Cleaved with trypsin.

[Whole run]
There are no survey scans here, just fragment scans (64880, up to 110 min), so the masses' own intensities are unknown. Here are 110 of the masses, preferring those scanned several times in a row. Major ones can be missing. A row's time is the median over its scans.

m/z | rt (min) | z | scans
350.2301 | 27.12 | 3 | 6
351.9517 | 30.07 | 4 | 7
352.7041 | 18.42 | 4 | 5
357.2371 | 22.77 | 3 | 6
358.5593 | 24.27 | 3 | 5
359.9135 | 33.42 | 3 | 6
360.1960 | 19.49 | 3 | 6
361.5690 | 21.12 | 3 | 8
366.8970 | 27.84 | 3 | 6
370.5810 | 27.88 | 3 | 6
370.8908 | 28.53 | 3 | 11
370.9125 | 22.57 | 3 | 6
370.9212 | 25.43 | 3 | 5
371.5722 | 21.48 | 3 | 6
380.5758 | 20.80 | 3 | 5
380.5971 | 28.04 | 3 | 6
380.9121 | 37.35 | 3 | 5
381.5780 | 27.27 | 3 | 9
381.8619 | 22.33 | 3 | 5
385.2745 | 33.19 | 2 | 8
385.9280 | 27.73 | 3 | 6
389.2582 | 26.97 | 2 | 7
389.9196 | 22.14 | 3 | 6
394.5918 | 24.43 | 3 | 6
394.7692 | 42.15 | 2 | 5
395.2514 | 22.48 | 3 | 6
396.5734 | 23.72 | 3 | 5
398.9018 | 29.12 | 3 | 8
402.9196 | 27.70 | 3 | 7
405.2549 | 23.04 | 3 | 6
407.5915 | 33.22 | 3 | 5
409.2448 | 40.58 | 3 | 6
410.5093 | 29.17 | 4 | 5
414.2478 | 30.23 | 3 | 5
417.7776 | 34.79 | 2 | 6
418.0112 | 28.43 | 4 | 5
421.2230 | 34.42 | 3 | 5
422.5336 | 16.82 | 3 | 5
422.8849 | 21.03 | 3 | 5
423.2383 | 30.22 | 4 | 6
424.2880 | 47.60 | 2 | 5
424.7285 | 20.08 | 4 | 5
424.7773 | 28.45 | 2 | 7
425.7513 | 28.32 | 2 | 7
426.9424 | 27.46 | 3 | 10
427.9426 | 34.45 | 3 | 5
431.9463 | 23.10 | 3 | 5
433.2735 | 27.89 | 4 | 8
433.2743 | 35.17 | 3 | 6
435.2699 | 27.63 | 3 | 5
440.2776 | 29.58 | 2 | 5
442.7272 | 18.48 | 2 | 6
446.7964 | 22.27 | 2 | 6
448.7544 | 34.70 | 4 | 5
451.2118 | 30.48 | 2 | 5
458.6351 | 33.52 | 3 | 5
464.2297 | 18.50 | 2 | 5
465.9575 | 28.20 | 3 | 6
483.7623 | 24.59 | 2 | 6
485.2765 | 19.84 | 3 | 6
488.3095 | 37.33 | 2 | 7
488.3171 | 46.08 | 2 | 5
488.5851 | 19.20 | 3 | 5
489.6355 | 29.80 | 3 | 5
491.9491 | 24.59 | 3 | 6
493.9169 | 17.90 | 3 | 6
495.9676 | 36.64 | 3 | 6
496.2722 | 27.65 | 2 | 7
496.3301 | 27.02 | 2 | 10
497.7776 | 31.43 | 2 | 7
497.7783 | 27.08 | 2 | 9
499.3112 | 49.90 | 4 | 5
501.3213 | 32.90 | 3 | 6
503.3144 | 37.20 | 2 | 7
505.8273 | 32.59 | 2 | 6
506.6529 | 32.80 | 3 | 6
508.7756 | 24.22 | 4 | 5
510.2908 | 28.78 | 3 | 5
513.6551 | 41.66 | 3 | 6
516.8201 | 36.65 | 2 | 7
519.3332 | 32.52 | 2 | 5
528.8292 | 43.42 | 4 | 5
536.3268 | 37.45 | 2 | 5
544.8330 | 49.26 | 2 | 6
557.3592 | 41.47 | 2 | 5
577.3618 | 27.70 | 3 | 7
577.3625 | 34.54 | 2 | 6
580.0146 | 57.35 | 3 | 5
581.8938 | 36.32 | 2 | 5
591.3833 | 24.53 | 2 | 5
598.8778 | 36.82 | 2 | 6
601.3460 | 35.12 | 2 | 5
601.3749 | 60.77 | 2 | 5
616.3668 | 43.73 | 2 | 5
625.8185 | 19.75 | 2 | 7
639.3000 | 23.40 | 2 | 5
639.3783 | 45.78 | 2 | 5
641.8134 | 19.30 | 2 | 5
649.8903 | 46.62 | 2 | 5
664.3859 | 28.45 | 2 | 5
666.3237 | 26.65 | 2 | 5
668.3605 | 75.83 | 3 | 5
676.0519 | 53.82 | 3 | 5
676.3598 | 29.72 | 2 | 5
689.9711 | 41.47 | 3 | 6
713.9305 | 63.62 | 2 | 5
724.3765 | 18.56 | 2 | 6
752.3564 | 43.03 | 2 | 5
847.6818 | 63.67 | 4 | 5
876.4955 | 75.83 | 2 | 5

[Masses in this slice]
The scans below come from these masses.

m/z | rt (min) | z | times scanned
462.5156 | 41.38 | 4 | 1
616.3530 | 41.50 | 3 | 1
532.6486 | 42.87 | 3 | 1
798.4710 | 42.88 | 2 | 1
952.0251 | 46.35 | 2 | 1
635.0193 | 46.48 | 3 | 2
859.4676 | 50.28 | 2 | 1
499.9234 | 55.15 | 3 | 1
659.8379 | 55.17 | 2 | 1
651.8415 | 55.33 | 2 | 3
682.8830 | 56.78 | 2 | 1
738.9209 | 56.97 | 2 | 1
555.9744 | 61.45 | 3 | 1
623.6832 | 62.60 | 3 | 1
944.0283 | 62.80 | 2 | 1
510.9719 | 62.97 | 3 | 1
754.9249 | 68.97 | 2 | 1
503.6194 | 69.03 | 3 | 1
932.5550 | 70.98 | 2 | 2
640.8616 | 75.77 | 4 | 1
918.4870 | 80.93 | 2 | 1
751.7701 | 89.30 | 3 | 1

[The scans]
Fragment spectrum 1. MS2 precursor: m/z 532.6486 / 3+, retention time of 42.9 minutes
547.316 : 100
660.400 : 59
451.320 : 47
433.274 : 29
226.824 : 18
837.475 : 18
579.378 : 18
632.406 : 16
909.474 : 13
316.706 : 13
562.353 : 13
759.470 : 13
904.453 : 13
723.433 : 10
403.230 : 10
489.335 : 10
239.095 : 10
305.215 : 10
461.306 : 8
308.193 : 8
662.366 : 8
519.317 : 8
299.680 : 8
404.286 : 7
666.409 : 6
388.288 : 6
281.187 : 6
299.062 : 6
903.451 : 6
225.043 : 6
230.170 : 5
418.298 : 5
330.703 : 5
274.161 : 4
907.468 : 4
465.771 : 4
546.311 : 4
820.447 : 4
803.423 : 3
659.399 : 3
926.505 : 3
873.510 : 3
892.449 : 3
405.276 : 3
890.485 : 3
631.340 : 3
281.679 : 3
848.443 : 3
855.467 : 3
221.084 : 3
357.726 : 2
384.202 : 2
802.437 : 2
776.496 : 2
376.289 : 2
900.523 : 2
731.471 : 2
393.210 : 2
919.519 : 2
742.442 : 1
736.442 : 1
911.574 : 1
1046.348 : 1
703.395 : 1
Top candidate: (+304.21)-QNIVNGSQK(+304.21)
Match confidence: 0.99
Runners-up: none close
Fragment assignments:
- b2, 547.316
- b3, 660.400
- y1, 451.320
- b1, 433.274
- y5, 837.475
- y2, 579.378
- a3, 632.406
- y2-NH3, 562.353
- b4, 759.470
- y4, 723.433
- intact tag, 305.215
- a2, 519.317
- y3, 666.409
- y5-NH3, 820.447
- b5, 873.510
- a1, 405.276
- y2-NH3²⁺, 281.679
- a4, 731.471
- y6-NH3, 919.519
- b4-NH3, 742.442

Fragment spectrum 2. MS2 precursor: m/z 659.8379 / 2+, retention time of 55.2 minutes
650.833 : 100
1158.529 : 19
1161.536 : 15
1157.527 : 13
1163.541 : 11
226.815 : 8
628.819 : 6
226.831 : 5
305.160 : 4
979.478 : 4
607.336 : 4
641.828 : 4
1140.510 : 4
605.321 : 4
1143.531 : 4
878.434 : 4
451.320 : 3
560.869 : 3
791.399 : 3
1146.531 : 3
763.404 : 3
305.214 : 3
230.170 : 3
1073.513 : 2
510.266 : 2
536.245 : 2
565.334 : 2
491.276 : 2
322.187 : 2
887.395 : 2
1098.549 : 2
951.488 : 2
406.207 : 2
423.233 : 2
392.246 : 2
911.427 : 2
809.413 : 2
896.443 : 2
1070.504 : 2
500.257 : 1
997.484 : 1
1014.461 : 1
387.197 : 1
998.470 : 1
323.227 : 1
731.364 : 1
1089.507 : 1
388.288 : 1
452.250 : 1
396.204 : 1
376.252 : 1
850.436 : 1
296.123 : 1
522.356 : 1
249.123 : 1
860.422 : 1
Top candidate: (+304.21)-STNW(+15.99)STFR
Match confidence: 0.65
Runners-up: none close
Fragment assignments:
- precursor-H2O²⁺, 650.833
- y2-NH3, 305.160
- b6-H2O, 979.478
- b3, 607.336
- b5-H2O, 878.434
- b4-H2O, 791.399
- intact tag, 305.214
- y4, 510.266
- y2, 322.187
- y3-NH3, 406.207
- y3, 423.233
- b1, 392.246
- b4, 809.413
- b5, 896.443
- b6, 997.484
- TF internal, 249.123

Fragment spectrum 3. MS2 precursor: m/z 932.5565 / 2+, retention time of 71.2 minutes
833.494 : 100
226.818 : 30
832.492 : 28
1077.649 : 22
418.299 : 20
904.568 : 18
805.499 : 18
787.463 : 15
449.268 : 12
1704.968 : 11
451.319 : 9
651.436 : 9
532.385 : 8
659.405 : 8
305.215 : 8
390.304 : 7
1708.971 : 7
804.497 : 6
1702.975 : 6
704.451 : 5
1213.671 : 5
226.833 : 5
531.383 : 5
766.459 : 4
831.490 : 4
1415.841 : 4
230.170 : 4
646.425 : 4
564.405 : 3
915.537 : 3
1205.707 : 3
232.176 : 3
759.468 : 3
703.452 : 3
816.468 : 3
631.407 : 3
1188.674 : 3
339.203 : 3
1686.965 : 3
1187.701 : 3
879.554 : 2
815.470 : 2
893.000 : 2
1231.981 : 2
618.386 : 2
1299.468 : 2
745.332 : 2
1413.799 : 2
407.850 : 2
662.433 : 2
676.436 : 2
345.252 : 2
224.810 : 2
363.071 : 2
Top candidate: (+304.21)-GSPIQPTLDSLK(+304.21)
Match confidence: 0.99
Runners-up: none close
Fragment assignments:
- y7, 1077.649
- b5, 787.463
- b2, 449.268
- y1, 451.319
- y3, 651.436
- b4, 659.405
- intact tag, 305.215
- b9, 1213.671
- y4, 766.459
- y10, 1415.841
- y2, 564.405
- y8, 1205.707
- a5, 759.468
- a4, 631.407
- y8-NH3, 1188.674
- PIQ internal, 339.203
- y8-H2O, 1187.701
- y5, 879.554
- b11, 1413.799

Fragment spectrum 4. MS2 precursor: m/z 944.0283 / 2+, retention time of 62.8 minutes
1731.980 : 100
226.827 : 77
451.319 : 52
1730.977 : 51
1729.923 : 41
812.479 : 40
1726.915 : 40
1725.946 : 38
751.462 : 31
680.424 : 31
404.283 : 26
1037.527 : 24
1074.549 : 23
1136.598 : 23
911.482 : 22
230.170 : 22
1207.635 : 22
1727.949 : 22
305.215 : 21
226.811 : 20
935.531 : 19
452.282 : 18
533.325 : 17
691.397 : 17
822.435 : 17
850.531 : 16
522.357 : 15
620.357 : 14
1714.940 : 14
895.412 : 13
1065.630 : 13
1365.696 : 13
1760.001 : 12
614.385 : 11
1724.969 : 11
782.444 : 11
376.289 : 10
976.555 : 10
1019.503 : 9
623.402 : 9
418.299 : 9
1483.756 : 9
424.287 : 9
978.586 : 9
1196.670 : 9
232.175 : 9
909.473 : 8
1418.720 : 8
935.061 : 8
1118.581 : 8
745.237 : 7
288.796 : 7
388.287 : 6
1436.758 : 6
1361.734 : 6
Top candidate: (+304.21)-VESAMSQVAGTAK(+304.21)
Match confidence: 0.99
Runners-up: none close
Fragment assignments:
- y1, 451.319
- y5, 751.462
- y4, 680.424
- b1, 404.283
- b7, 1037.527
- b8, 1136.598
- b9, 1207.635
- intact tag, 305.215
- precursor-NH3²⁺, 935.531
- b2, 533.325
- b4, 691.397
- b5, 822.435
- y6, 850.531
- y2, 522.357
- b3, 620.357
- y8, 1065.630
- b11, 1365.696
- a1, 376.289
- b7-H2O, 1019.503
- y3, 623.402
- y12, 1483.756
- y7, 978.586
- y9, 1196.670
- b6, 909.473
- b12-H2O, 1418.720
- b8-H2O, 1118.581
- b12, 1436.758

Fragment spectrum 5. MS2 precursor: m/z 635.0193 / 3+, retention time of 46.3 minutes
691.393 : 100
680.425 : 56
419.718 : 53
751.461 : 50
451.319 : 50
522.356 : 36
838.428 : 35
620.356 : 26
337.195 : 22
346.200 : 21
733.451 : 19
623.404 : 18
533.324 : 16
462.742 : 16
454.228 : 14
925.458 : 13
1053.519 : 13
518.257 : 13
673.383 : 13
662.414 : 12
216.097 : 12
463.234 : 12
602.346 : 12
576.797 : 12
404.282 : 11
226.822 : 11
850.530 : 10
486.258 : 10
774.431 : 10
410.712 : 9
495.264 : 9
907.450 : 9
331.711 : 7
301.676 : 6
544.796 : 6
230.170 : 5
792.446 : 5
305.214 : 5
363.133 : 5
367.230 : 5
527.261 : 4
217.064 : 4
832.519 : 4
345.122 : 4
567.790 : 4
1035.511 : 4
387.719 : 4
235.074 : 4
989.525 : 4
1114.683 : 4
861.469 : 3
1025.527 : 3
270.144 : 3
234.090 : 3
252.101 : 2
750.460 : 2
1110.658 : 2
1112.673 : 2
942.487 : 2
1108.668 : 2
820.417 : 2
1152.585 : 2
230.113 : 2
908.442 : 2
Relative to scan 4, this peptide measures about 15.99 Da heavier. The peaks in common include that scan's b3, b4, y1, y2, y3, y4, y5 and y6. Shifted by that mass: scan 4's b5 to 838.428, b6 to 925.458, b7 to 1053.519, b8 to 1152.585.
Top candidate: (+304.21)-VESAM(+15.99)SQVAGTAK(+304.21)
Match confidence: 0.99
Runners-up: none close
Fragment assignments:
- b4, 691.393
- y4, 680.425
- y5, 751.461
- y1, 451.319
- y2, 522.356
- b5, 838.428
- b3, 620.356
- y5-H2O, 733.451
- y3, 623.404
- b2, 533.324
- b6, 925.458
- b7, 1053.519
- b4-H2O, 673.383
- y4-H2O, 662.414
- SQ internal, 216.097
- b3-H2O, 602.346
- b1, 404.282
- y6, 850.530
- b5-CH4SO, 774.431
- b6-H2O, 907.450
- y4-H2O²⁺, 331.711
- intact tag, 305.214
- M(+15.99)SQ internal, 363.133
- y5-H2O²⁺, 367.230
- M(+15.99)S-H2O internal, 217.064
- y6-H2O, 832.519
- M(+15.99)SQ-H2O internal, 345.122
- b7-H2O, 1035.511
- M(+15.99)S internal, 235.074
- b7-CH4SO, 989.525
- a7, 1025.527
- b5-H2O, 820.417
- b8, 1152.585
- AGT internal, 230.113

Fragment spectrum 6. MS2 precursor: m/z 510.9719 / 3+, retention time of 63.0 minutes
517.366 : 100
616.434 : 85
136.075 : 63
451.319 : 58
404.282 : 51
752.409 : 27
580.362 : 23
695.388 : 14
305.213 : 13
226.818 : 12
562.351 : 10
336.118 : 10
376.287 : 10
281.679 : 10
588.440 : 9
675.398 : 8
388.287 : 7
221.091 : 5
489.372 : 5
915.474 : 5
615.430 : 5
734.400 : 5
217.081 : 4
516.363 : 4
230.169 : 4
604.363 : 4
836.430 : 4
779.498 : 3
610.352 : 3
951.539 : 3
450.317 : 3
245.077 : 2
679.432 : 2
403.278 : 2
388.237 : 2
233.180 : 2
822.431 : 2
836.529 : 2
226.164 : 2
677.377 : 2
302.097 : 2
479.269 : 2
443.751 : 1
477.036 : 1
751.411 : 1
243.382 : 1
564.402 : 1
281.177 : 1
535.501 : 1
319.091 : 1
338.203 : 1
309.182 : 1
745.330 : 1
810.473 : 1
Top candidate: (+304.21)-VLVYGDEK(+304.21)
Match confidence: 0.99
Runners-up: none close
Fragment assignments:
- b2, 517.366
- b3, 616.434
- imm Y, 136.075
- y1, 451.319
- b1, 404.282
- y4, 752.409
- y2, 580.362
- y3, 695.388
- intact tag, 305.213
- y2-H2O, 562.351
- YGD internal, 336.118
- a1, 376.287
- y2-H2O²⁺, 281.679
- a3, 588.440
- YG internal, 221.091
- a2, 489.372
- y5, 915.474
- y4-H2O, 734.400
- DE-CO internal, 217.081
- b4, 779.498
- b6, 951.539
- DE internal, 245.077
- y1²⁺, 226.164
- y3-H2O, 677.377
- GDE internal, 302.097

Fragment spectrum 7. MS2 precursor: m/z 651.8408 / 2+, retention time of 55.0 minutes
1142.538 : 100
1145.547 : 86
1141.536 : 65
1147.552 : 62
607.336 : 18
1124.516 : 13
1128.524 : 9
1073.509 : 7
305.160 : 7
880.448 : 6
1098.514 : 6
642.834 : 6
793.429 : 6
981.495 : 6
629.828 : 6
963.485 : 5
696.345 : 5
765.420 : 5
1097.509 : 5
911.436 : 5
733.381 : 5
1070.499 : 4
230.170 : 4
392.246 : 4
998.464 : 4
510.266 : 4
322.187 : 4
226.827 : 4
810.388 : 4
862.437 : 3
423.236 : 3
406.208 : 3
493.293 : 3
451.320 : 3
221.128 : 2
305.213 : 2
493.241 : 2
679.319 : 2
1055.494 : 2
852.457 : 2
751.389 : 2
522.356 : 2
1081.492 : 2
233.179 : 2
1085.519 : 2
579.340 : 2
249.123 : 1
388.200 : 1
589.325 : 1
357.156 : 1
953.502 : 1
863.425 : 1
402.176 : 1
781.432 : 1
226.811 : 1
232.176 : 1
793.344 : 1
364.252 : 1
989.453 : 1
Top candidate: (+304.21)-STNWSTFR
Match confidence: 0.99
Runners-up: none close
Fragment assignments:
- b3, 607.336
- y2-NH3, 305.160
- b5, 880.448
- precursor-H2O²⁺, 642.834
- b6, 981.495
- b6-H2O, 963.485
- y5, 696.345
- y7, 911.436
- b1, 392.246
- y4, 510.266
- y2, 322.187
- y6, 810.388
- b5-H2O, 862.437
- y3, 423.236
- y3-NH3, 406.208
- b2, 493.293
- intact tag, 305.213
- y4-NH3, 493.241
- y5-NH3, 679.319
- a5, 852.457
- a3, 579.340
- b3-H2O, 589.325
- a6, 953.502
- b5-NH3, 863.425
- a1, 364.252

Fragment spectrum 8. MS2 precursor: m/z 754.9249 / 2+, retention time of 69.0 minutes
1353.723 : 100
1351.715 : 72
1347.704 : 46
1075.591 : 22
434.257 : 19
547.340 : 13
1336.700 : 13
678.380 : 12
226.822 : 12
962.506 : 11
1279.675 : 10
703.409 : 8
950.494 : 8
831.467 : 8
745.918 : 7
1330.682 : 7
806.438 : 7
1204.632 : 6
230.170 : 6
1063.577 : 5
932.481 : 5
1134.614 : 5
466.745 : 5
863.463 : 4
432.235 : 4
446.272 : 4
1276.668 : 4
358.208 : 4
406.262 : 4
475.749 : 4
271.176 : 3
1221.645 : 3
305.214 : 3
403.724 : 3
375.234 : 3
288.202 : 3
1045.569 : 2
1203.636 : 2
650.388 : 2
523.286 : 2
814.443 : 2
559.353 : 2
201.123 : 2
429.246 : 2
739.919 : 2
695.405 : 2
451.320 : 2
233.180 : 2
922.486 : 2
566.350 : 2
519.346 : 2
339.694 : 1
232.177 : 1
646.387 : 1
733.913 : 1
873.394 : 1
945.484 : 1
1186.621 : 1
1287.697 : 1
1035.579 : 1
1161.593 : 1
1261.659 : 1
Top candidate: (+304.21)-ELMQGSLASLR
Match confidence: 0.99
Runners-up: none close
Fragment assignments:
- y10, 1075.591
- b1, 434.257
- b2, 547.340
- b3, 678.380
- y9, 962.506
- y7, 703.409
- b6, 950.494
- y8, 831.467
- precursor-H2O²⁺, 745.918
- b4, 806.438
- b7, 1063.577
- b6-H2O, 932.481
- b8, 1134.614
- b5, 863.463
- y4, 446.272
- y3-NH3, 358.208
- a1, 406.262
- y2-NH3, 271.176
- b9, 1221.645
- intact tag, 305.214
- y3, 375.234
- y2, 288.202
- b7-H2O, 1045.569
- b9-H2O, 1203.636
- a3, 650.388
- y8-NH3, 814.443
- y5, 559.353
- y4-NH3, 429.246
- a2, 519.346
- y6, 646.387
- y9-NH3, 945.484
- a7, 1035.579

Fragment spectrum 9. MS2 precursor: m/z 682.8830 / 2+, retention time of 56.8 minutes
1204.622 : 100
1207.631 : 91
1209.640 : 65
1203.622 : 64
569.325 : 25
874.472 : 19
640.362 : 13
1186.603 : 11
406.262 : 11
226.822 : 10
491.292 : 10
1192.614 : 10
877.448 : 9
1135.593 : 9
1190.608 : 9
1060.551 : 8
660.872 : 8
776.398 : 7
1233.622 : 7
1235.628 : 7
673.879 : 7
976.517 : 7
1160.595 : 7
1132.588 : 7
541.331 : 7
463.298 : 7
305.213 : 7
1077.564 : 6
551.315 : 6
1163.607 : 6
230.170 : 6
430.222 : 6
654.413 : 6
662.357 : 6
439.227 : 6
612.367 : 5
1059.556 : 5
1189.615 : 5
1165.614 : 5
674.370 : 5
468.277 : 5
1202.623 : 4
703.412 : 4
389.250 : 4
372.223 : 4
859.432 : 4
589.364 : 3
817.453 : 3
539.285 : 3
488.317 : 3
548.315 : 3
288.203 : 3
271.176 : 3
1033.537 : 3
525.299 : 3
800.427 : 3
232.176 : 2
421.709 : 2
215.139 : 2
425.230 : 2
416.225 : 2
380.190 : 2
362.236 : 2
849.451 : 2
Top candidate: (+304.21)-WGNNTVTIR
Match confidence: 0.99
Runners-up: none close
Fragment assignments:
- y8, 874.472
- b1, 491.292
- b5, 877.448
- b4, 776.398
- precursor-H2O²⁺, 673.879
- b6, 976.517
- a1, 463.298
- intact tag, 305.213
- b7, 1077.564
- b3, 662.357
- b7-H2O, 1059.556
- precursor-NH3²⁺, 674.370
- y6, 703.412
- y3, 389.250
- y3-NH3, 372.223
- b5-H2O, 859.432
- y5, 589.364
- y7, 817.453
- y4, 488.317
- b2, 548.315
- y2, 288.203
- y2-NH3, 271.176
- y7-NH3, 800.427
- a5, 849.451

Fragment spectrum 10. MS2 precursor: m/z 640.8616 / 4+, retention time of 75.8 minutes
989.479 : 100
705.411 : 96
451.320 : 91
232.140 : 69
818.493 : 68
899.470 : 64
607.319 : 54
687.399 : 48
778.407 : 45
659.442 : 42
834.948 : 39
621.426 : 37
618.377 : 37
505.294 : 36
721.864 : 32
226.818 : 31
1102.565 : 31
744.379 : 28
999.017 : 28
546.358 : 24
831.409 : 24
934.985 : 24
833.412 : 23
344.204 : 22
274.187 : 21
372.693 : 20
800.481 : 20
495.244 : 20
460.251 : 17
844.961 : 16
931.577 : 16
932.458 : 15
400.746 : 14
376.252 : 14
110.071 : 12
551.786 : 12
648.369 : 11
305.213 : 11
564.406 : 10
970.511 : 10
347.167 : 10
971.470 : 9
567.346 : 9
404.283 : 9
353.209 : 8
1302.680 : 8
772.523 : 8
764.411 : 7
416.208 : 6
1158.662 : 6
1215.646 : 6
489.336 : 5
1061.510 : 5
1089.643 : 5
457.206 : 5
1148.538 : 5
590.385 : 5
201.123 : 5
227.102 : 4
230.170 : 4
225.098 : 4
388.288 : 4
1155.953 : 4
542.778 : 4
Top candidate: (+304.21)-VYYGDASRPEILEAAGIK(+304.21)
Match confidence: 0.99
Runners-up: none close
Fragment assignments:
- y1, 451.320
- b13²⁺, 899.470
- b11²⁺, 778.407
- b12²⁺, 834.948
- y3, 621.426
- b10²⁺, 721.864
- b16²⁺, 999.017
- b14²⁺, 934.985
- intact tag, 305.213
- y2, 564.406
- b15²⁺, 970.511
- b2, 567.346
- b1, 404.283
Likely interfering peptide: (+304.21)-AELSLIGTSHFIDGR/3 at m/z 640.69, with y2 232.140, y3 347.167, y4 460.251, b2 505.294, y5 607.319, b3 618.377, b4 705.411, y6 744.379, b5 818.493, y7 831.409, b6 931.577, y8 932.458, y9 989.479, b8 1089.643, y10 1102.565, y11 1215.646, y12 1302.680

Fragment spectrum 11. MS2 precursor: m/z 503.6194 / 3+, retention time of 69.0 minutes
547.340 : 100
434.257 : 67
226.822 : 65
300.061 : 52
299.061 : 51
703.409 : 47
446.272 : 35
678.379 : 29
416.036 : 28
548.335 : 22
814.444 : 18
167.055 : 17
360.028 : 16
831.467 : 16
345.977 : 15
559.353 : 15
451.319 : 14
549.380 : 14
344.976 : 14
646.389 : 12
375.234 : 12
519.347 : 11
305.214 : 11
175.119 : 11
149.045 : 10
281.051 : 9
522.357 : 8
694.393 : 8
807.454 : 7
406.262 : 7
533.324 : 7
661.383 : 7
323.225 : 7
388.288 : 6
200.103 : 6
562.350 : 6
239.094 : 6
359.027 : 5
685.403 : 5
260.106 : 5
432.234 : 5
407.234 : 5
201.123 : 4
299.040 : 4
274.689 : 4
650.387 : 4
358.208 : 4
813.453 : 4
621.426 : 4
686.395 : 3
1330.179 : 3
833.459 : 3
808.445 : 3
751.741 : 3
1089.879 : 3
Same neutral mass as scan 8, in a different charge state and at about the same time. Recurring here: that scan's b2, b3, y3, y4, y5, y6, y7 and y8.
Top candidate: (+304.21)-ELMQGSLASLR
Match confidence: 0.99
Runners-up: none close
Fragment assignments:
- b2, 547.340
- b1, 434.257
- y7, 703.409
- y4, 446.272
- b3, 678.379
- y8-NH3, 814.444
- y8, 831.467
- y5, 559.353
- y6, 646.389
- y3, 375.234
- a2, 519.347
- intact tag, 305.214
- y1, 175.119
- a1, 406.262
- y7-H2O, 685.403
- MQ internal, 260.106
- y8-H2O²⁺, 407.234
- SL internal, 201.123
- a3, 650.387
- y3-NH3, 358.208
- y8-H2O, 813.453

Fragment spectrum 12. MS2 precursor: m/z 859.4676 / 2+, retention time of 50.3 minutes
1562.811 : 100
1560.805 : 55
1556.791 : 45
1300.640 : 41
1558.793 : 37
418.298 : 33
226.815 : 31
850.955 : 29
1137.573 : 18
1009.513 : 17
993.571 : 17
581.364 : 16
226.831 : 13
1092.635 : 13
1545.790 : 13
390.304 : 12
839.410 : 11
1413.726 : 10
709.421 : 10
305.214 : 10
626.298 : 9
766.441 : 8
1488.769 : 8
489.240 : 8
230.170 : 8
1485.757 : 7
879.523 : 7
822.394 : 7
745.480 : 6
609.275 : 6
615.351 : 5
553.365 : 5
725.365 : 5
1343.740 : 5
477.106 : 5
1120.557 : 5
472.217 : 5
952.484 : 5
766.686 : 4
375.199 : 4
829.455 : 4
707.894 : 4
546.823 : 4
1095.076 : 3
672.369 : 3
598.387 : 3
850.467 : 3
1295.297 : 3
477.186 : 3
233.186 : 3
Top candidate: (+304.21)-LYQGINVHNAER
Match confidence: 0.99
Runners-up: none close
Fragment assignments:
- y11, 1300.640
- b1, 418.298
- precursor-NH3²⁺, 850.955
- y10, 1137.573
- y9, 1009.513
- b6, 993.571
- b2, 581.364
- b7, 1092.635
- a1, 390.304
- y7, 839.410
- b3, 709.421
- intact tag, 305.214
- y5, 626.298
- b4, 766.441
- y4, 489.240
- b5, 879.523
- y7-NH3, 822.394
- y5-NH3, 609.275
- b8²⁺, 615.351
- a2, 553.365
- y6, 725.365
- b9, 1343.740
- y10-NH3, 1120.557
- y4-NH3, 472.217
- y8, 952.484
- y3, 375.199
- b10²⁺, 707.894
- b9²⁺, 672.369
- precursor-H2O²⁺, 850.467

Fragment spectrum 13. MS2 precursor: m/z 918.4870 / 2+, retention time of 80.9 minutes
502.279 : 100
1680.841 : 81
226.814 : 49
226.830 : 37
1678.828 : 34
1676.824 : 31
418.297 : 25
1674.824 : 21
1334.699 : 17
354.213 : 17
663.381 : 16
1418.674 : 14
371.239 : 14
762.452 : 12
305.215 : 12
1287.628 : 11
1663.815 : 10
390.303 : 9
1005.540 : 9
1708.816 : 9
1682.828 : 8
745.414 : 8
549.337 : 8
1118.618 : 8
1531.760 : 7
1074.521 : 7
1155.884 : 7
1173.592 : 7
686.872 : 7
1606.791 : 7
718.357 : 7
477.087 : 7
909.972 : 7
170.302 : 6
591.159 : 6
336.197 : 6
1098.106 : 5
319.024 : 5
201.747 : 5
Top candidate: (+304.21)-LMNVNELTDMPVR
Match confidence: 0.99
Runners-up: none close
Fragment assignments:
- y4, 502.279
- b1, 418.297
- b9, 1334.699
- y3-NH3, 354.213
- b3, 663.381
- y12, 1418.674
- y3, 371.239
- b4, 762.452
- intact tag, 305.215
- y11, 1287.628
- a1, 390.303
- b6, 1005.540
- b4-NH3, 745.414
- b2, 549.337
- b7, 1118.618
- y9, 1074.521
- y10, 1173.592
- y6, 718.357
- precursor-NH3²⁺, 909.972

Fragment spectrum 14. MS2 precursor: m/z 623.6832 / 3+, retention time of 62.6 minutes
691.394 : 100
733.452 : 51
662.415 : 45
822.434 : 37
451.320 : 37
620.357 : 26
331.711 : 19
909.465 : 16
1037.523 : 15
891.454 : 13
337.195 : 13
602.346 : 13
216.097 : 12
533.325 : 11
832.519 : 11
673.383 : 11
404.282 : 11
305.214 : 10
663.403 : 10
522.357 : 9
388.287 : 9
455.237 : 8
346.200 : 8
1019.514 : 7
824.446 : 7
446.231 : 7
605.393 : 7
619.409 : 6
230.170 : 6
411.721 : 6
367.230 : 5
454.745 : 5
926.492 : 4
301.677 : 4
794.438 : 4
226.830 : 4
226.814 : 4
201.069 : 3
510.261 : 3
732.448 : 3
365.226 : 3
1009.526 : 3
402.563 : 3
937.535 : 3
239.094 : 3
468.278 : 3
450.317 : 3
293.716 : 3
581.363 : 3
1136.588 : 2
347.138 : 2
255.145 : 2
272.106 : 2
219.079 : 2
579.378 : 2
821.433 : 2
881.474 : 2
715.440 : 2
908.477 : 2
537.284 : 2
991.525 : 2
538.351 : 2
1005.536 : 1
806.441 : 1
Against scan 4, this peptide measures about 18.01 Da lighter. Recurring here: that scan's b3, b4, b5, b6, b7, b8, y1 and y2. Shifted by that mass: scan 4's y3 to 605.393, y4 to 662.415, y5 to 733.452, y6 to 832.519.
Top candidate: (+304.21)-VESAMSQVAGT(-18.01)AK(+304.21)
Match confidence: 0.90
Runners-up: none close
Fragment assignments:
- b4, 691.394
- y5, 733.452
- y4, 662.415
- b5, 822.434
- y1, 451.320
- b3, 620.357
- y4²⁺, 331.711
- b6, 909.465
- b7, 1037.523
- b6-H2O, 891.454
- b3-H2O, 602.346
- SQ internal, 216.097
- b2, 533.325
- y6, 832.519
- b4-H2O, 673.383
- b1, 404.282
- intact tag, 305.214
- a4, 663.403
- y2, 522.357
- b7-H2O, 1019.514
- y3, 605.393
- y5²⁺, 367.230
- a5, 794.438
- MS-H2O internal, 201.069
- a7, 1009.526
- b8, 1136.588
- MSQ internal, 347.138
- MS internal, 219.079
- a6, 881.474
- y5-H2O, 715.440

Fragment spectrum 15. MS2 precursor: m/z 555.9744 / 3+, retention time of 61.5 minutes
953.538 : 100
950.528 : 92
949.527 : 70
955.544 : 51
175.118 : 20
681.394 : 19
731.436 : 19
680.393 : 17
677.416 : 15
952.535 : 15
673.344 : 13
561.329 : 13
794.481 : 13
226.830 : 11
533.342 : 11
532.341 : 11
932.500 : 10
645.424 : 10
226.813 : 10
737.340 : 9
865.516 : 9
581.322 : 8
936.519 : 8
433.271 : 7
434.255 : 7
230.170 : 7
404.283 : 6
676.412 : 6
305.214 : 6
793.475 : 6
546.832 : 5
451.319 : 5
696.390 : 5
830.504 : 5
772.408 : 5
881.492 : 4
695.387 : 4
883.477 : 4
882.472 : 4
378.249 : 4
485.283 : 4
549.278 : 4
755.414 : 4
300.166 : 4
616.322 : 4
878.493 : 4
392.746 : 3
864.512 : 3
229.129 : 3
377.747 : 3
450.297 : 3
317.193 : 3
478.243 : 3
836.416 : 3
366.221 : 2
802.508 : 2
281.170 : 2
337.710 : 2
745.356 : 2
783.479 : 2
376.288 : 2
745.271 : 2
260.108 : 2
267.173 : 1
Top candidate: (+304.21)-QQIGVVGMAVM(+15.99)GR
Match confidence: 0.85
Runners-up: none close
Fragment assignments:
- y1, 175.118
- b4, 731.436
- y7-CH4SO, 673.344
- b2, 561.329
- y7, 737.340
- b1, 433.271
- intact tag, 305.214
- b5, 830.504
- y8-CH4SO, 772.408
- y5-CH4SO, 485.283
- y5, 549.278
- y6-CH4SO, 616.322
- y4, 478.243
- y8, 836.416
- a5, 802.508

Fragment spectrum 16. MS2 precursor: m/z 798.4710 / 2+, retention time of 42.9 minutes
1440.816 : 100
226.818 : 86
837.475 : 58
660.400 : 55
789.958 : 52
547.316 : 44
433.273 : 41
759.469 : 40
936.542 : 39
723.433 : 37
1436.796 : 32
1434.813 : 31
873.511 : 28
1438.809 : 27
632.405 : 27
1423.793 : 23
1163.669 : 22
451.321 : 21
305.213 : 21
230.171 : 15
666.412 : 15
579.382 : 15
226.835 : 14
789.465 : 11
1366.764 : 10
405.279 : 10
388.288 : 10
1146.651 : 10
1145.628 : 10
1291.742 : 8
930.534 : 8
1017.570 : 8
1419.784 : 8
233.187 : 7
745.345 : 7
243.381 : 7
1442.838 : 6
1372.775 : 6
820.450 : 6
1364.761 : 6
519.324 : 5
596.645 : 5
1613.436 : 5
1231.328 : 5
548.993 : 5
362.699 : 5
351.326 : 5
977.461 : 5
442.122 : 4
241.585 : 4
The same neutral mass as scan 1, at another charge and at about the same time. Shared peaks include that scan's b3, b4, b5, y1, y2, y3, y4 and y5.
Top candidate: (+304.21)-QNIVNGSQK(+304.21)
Match confidence: 0.99
Runners-up: none close
Fragment assignments:
- y5, 837.475
- b3, 660.400
- precursor-NH3²⁺, 789.958
- b2, 547.316
- b1, 433.273
- b4, 759.469
- y6, 936.542
- y4, 723.433
- b5, 873.511
- a3, 632.405
- y8, 1163.669
- y1, 451.321
- intact tag, 305.213
- y3, 666.412
- y2, 579.382
- precursor-H2O²⁺, 789.465
- a1, 405.279
- y8-NH3, 1146.651
- b8, 1145.628
- b6, 930.534
- b7, 1017.570
- y5-NH3, 820.450
- a2, 519.324

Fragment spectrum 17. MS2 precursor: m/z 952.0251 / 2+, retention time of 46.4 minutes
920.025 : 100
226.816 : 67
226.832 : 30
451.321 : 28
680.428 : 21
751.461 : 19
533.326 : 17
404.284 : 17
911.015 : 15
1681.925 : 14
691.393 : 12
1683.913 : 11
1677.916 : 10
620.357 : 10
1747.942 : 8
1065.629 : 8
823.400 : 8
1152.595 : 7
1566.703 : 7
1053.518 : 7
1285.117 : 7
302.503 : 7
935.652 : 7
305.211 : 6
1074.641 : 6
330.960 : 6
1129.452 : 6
Same neutral mass as scan 5, in a different charge state and at about the same time. Shared peaks include that scan's b2, b3, b4, b7, b8, y1, y4 and y5.
Top candidate: (+304.21)-VESAM(+15.99)SQVAGTAK(+304.21)
Match confidence: 0.99
Runners-up: none close
Fragment assignments:
- precursor-CH4SO²⁺, 920.025
- y1, 451.321
- y4, 680.428
- y5, 751.461
- b2, 533.326
- b1, 404.284
- b4, 691.393
- b3, 620.357
- y8, 1065.629
- b8, 1152.595
- b7, 1053.518

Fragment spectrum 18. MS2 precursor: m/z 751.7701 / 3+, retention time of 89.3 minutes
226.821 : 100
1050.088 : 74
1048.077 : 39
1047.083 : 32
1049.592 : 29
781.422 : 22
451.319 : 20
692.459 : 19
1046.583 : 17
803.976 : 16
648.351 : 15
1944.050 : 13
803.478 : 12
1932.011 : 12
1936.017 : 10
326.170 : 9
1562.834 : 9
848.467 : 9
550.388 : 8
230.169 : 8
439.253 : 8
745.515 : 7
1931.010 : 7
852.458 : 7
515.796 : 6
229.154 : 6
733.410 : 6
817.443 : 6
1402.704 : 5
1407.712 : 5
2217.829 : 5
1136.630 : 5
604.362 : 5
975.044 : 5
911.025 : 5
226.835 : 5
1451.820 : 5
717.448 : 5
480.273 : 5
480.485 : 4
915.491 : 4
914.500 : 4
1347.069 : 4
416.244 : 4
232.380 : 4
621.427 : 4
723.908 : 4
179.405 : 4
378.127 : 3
Top candidate: (+304.21)-EVDSIIRDLTDAAVK(+304.21)
Match confidence: 0.99
Runners-up: none close
Fragment assignments:
- b11²⁺, 781.422
- y1, 451.319
- y4, 692.459
- y12²⁺ isotope, 803.976
- b3, 648.351
- y12²⁺, 803.478
- b5, 848.467
- y2, 550.388
- b13²⁺, 852.458
- y3, 621.427
- b10²⁺, 723.908

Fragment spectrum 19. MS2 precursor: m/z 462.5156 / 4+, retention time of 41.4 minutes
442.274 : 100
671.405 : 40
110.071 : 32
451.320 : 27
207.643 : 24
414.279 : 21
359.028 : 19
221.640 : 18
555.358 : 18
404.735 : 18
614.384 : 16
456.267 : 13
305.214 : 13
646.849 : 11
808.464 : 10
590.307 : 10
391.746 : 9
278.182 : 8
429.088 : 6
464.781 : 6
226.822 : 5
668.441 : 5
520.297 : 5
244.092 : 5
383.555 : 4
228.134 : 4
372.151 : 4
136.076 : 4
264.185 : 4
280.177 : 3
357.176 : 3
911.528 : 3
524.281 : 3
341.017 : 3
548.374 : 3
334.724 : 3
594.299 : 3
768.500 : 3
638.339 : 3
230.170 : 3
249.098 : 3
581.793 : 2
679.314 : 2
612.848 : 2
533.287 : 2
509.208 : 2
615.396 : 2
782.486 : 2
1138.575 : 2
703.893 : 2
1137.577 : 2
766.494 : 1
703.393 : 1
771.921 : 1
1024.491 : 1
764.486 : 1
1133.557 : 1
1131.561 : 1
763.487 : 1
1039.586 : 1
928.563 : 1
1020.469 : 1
Top candidate: (+304.21)-HILNEQHGYK(+304.21)
Match confidence: 0.99
Runners-up: none close
Fragment assignments:
- b1, 442.274
- y3, 671.405
- imm H, 110.071
- y1, 451.320
- a1, 414.279
- b1²⁺, 221.640
- b2, 555.358
- y4²⁺, 404.735
- y2, 614.384
- b5²⁺, 456.267
- intact tag, 305.214
- y8²⁺, 646.849
- y4, 808.464
- y7²⁺, 590.307
- b4²⁺, 391.746
- b2²⁺, 278.182
- b3, 668.441
- b6²⁺, 520.297
- NE internal, 244.092
- LN internal, 228.134
- NEQ internal, 372.151
- imm Y, 136.076
- LNE internal, 357.176
- b5, 911.528
- y6-H2O²⁺, 524.281
- b3²⁺, 334.724
- y8-NH3²⁺, 638.339
- y7-NH3²⁺, 581.793
- y6²⁺, 533.287
- NEQH internal, 509.208
- b4, 782.486
- y9²⁺ isotope, 703.893
- y9²⁺, 703.393
- b6, 1039.586

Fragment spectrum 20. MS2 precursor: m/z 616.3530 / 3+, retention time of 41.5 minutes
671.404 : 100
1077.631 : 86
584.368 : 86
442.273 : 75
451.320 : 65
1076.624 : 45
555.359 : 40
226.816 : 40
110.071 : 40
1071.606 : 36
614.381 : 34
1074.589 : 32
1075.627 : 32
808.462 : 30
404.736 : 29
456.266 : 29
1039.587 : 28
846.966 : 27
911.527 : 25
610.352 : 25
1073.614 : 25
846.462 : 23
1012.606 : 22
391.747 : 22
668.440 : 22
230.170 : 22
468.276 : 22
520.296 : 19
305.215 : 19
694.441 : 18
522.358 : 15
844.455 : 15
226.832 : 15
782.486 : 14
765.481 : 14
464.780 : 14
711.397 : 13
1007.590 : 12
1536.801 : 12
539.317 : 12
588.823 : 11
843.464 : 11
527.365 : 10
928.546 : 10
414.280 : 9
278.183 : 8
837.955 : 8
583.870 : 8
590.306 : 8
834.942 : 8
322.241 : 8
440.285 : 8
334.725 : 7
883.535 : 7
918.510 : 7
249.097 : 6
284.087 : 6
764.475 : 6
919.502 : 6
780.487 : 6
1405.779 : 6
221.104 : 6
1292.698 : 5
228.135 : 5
The same neutral mass as scan 19, in a different charge state and at about the same time. The peaks in common include scan 19's b6, b6²⁺, y1, y2, y3, y4, y4²⁺ and y7²⁺.
Top candidate: (+304.21)-HILNEQHGYK(+304.21)
Match confidence: 0.99
Runners-up: none close
Fragment assignments:
- y3, 671.404
- b1, 442.273
- y1, 451.320
- b2, 555.359
- imm H, 110.071
- y2, 614.381
- y4, 808.462
- y4²⁺, 404.736
- b5²⁺, 456.266
- b6, 1039.587
- b5, 911.527
- precursor-H2O³⁺, 610.352
- b4²⁺, 391.747
- b3, 668.440
- b6²⁺, 520.296
- intact tag, 305.215
- b4, 782.486
- b7²⁺, 588.823
- a2, 527.365
- a1, 414.280
- b2²⁺, 278.183
- y7²⁺, 590.306
- b3²⁺, 334.725
- a5, 883.535
- b4-H2O, 764.475
- y5-NH3, 919.502
- y9, 1405.779
- y8, 1292.698
- LN internal, 228.135

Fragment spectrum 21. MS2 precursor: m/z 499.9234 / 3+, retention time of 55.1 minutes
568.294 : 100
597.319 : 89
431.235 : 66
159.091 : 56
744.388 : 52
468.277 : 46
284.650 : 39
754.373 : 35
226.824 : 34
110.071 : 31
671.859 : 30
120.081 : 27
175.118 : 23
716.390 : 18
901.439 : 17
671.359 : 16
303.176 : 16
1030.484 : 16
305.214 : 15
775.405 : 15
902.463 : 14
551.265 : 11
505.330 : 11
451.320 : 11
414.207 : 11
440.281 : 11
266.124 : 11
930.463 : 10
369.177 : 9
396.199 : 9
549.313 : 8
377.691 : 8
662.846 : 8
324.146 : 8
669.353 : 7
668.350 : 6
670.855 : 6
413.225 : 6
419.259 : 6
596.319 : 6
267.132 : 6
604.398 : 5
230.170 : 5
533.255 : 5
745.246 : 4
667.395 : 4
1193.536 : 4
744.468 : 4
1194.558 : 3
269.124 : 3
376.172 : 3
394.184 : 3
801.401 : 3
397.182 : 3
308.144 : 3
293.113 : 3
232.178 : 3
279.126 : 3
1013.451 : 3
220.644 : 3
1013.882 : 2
Top candidate: (+304.21)-YEFWHQQR
Match confidence: 0.99
Runners-up: none close
Fragment assignments:
- y4, 568.294
- b2, 597.319
- y3, 431.235
- imm W, 159.091
- b3, 744.388
- b1, 468.277
- y4²⁺, 284.650
- y5, 754.373
- imm H, 110.071
- imm F, 120.081
- y1, 175.118
- a3, 716.390
- y6, 901.439
- y2, 303.176
- y7, 1030.484
- intact tag, 305.214
- y4-NH3, 551.265
- y3-NH3, 414.207
- a1, 440.281
- HQ internal, 266.124
- b4, 930.463
- y5-NH3²⁺, 369.177
- y5²⁺, 377.691
- WH internal, 324.146
- y3-H2O, 413.225
- HQQ internal, 394.184
- y7-NH3, 1013.451

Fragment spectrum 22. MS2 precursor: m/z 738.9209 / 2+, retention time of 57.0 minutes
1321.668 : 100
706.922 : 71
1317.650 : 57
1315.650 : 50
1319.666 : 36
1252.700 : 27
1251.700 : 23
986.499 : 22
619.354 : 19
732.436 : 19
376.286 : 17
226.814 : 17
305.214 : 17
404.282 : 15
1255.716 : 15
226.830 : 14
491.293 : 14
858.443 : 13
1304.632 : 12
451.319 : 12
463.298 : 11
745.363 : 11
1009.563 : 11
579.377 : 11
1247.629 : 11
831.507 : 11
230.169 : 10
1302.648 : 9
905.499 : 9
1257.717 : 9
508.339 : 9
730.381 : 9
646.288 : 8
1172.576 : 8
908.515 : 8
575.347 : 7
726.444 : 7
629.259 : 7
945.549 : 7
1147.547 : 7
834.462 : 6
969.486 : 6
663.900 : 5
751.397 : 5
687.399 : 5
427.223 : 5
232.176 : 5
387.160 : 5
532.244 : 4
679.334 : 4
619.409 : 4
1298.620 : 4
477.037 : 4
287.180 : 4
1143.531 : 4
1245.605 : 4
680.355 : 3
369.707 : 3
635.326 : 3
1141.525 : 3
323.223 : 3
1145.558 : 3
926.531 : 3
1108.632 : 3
Top candidate: (+304.21)-VM(+15.99)EAFAGK(+304.21)
Match confidence: 0.90
Runners-up: none close
Fragment assignments:
- precursor-CH4SO²⁺, 706.922
- a1, 376.286
- intact tag, 305.214
- b1, 404.282
- y1, 451.319
- y7-CH4SO, 1009.563
- y3, 579.377
- b6-CH4SO, 905.499
- y2, 508.339
- y6-H2O, 908.515
- y4, 726.444
- b5-CH4SO, 834.462
- b4, 751.397
- b4-CH4SO, 687.399
- b3, 680.355
- y6, 926.531
Likely interfering peptide: (+304.21)-WQIVNQNDR/2 at m/z 738.90, with y4 532.244, b2 619.354, y5 646.288, b3 732.436, b4 831.507, y7 858.443, b5 945.549, y8 986.499

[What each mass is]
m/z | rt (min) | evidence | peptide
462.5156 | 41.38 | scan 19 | (+304.21)-HILNEQHGYK(+304.21)
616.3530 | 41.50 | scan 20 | (+304.21)-HILNEQHGYK(+304.21)
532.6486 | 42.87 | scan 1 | (+304.21)-QNIVNGSQK(+304.21)
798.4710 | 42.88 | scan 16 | (+304.21)-QNIVNGSQK(+304.21)
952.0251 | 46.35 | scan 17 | (+304.21)-VESAM(+15.99)SQVAGTAK(+304.21)
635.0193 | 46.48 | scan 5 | (+304.21)-VESAM(+15.99)SQVAGTAK(+304.21)
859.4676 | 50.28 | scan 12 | (+304.21)-LYQGINVHNAER
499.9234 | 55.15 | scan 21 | (+304.21)-YEFWHQQR
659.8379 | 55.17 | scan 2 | (+304.21)-STNW(+15.99)STFR (uncertain)
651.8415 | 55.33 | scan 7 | (+304.21)-STNWSTFR
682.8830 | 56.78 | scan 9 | (+304.21)-WGNNTVTIR
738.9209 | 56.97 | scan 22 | (+304.21)-VM(+15.99)EAFAGK(+304.21)
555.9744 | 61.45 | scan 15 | (+304.21)-QQIGVVGMAVM(+15.99)GR
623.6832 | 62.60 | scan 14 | (+304.21)-VESAMSQVAGT(-18.01)AK(+304.21)
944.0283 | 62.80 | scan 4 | (+304.21)-VESAMSQVAGTAK(+304.21)
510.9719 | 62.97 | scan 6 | (+304.21)-VLVYGDEK(+304.21)
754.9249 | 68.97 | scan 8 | (+304.21)-ELMQGSLASLR
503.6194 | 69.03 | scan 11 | (+304.21)-ELMQGSLASLR
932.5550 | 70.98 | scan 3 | (+304.21)-GSPIQPTLDSLK(+304.21)
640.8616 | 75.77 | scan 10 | (+304.21)-VYYGDASRPEILEAAGIK(+304.21)
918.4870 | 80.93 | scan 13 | (+304.21)-LMNVNELTDMPVR
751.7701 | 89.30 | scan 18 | (+304.21)-EVDSIIRDLTDAAVK(+304.21)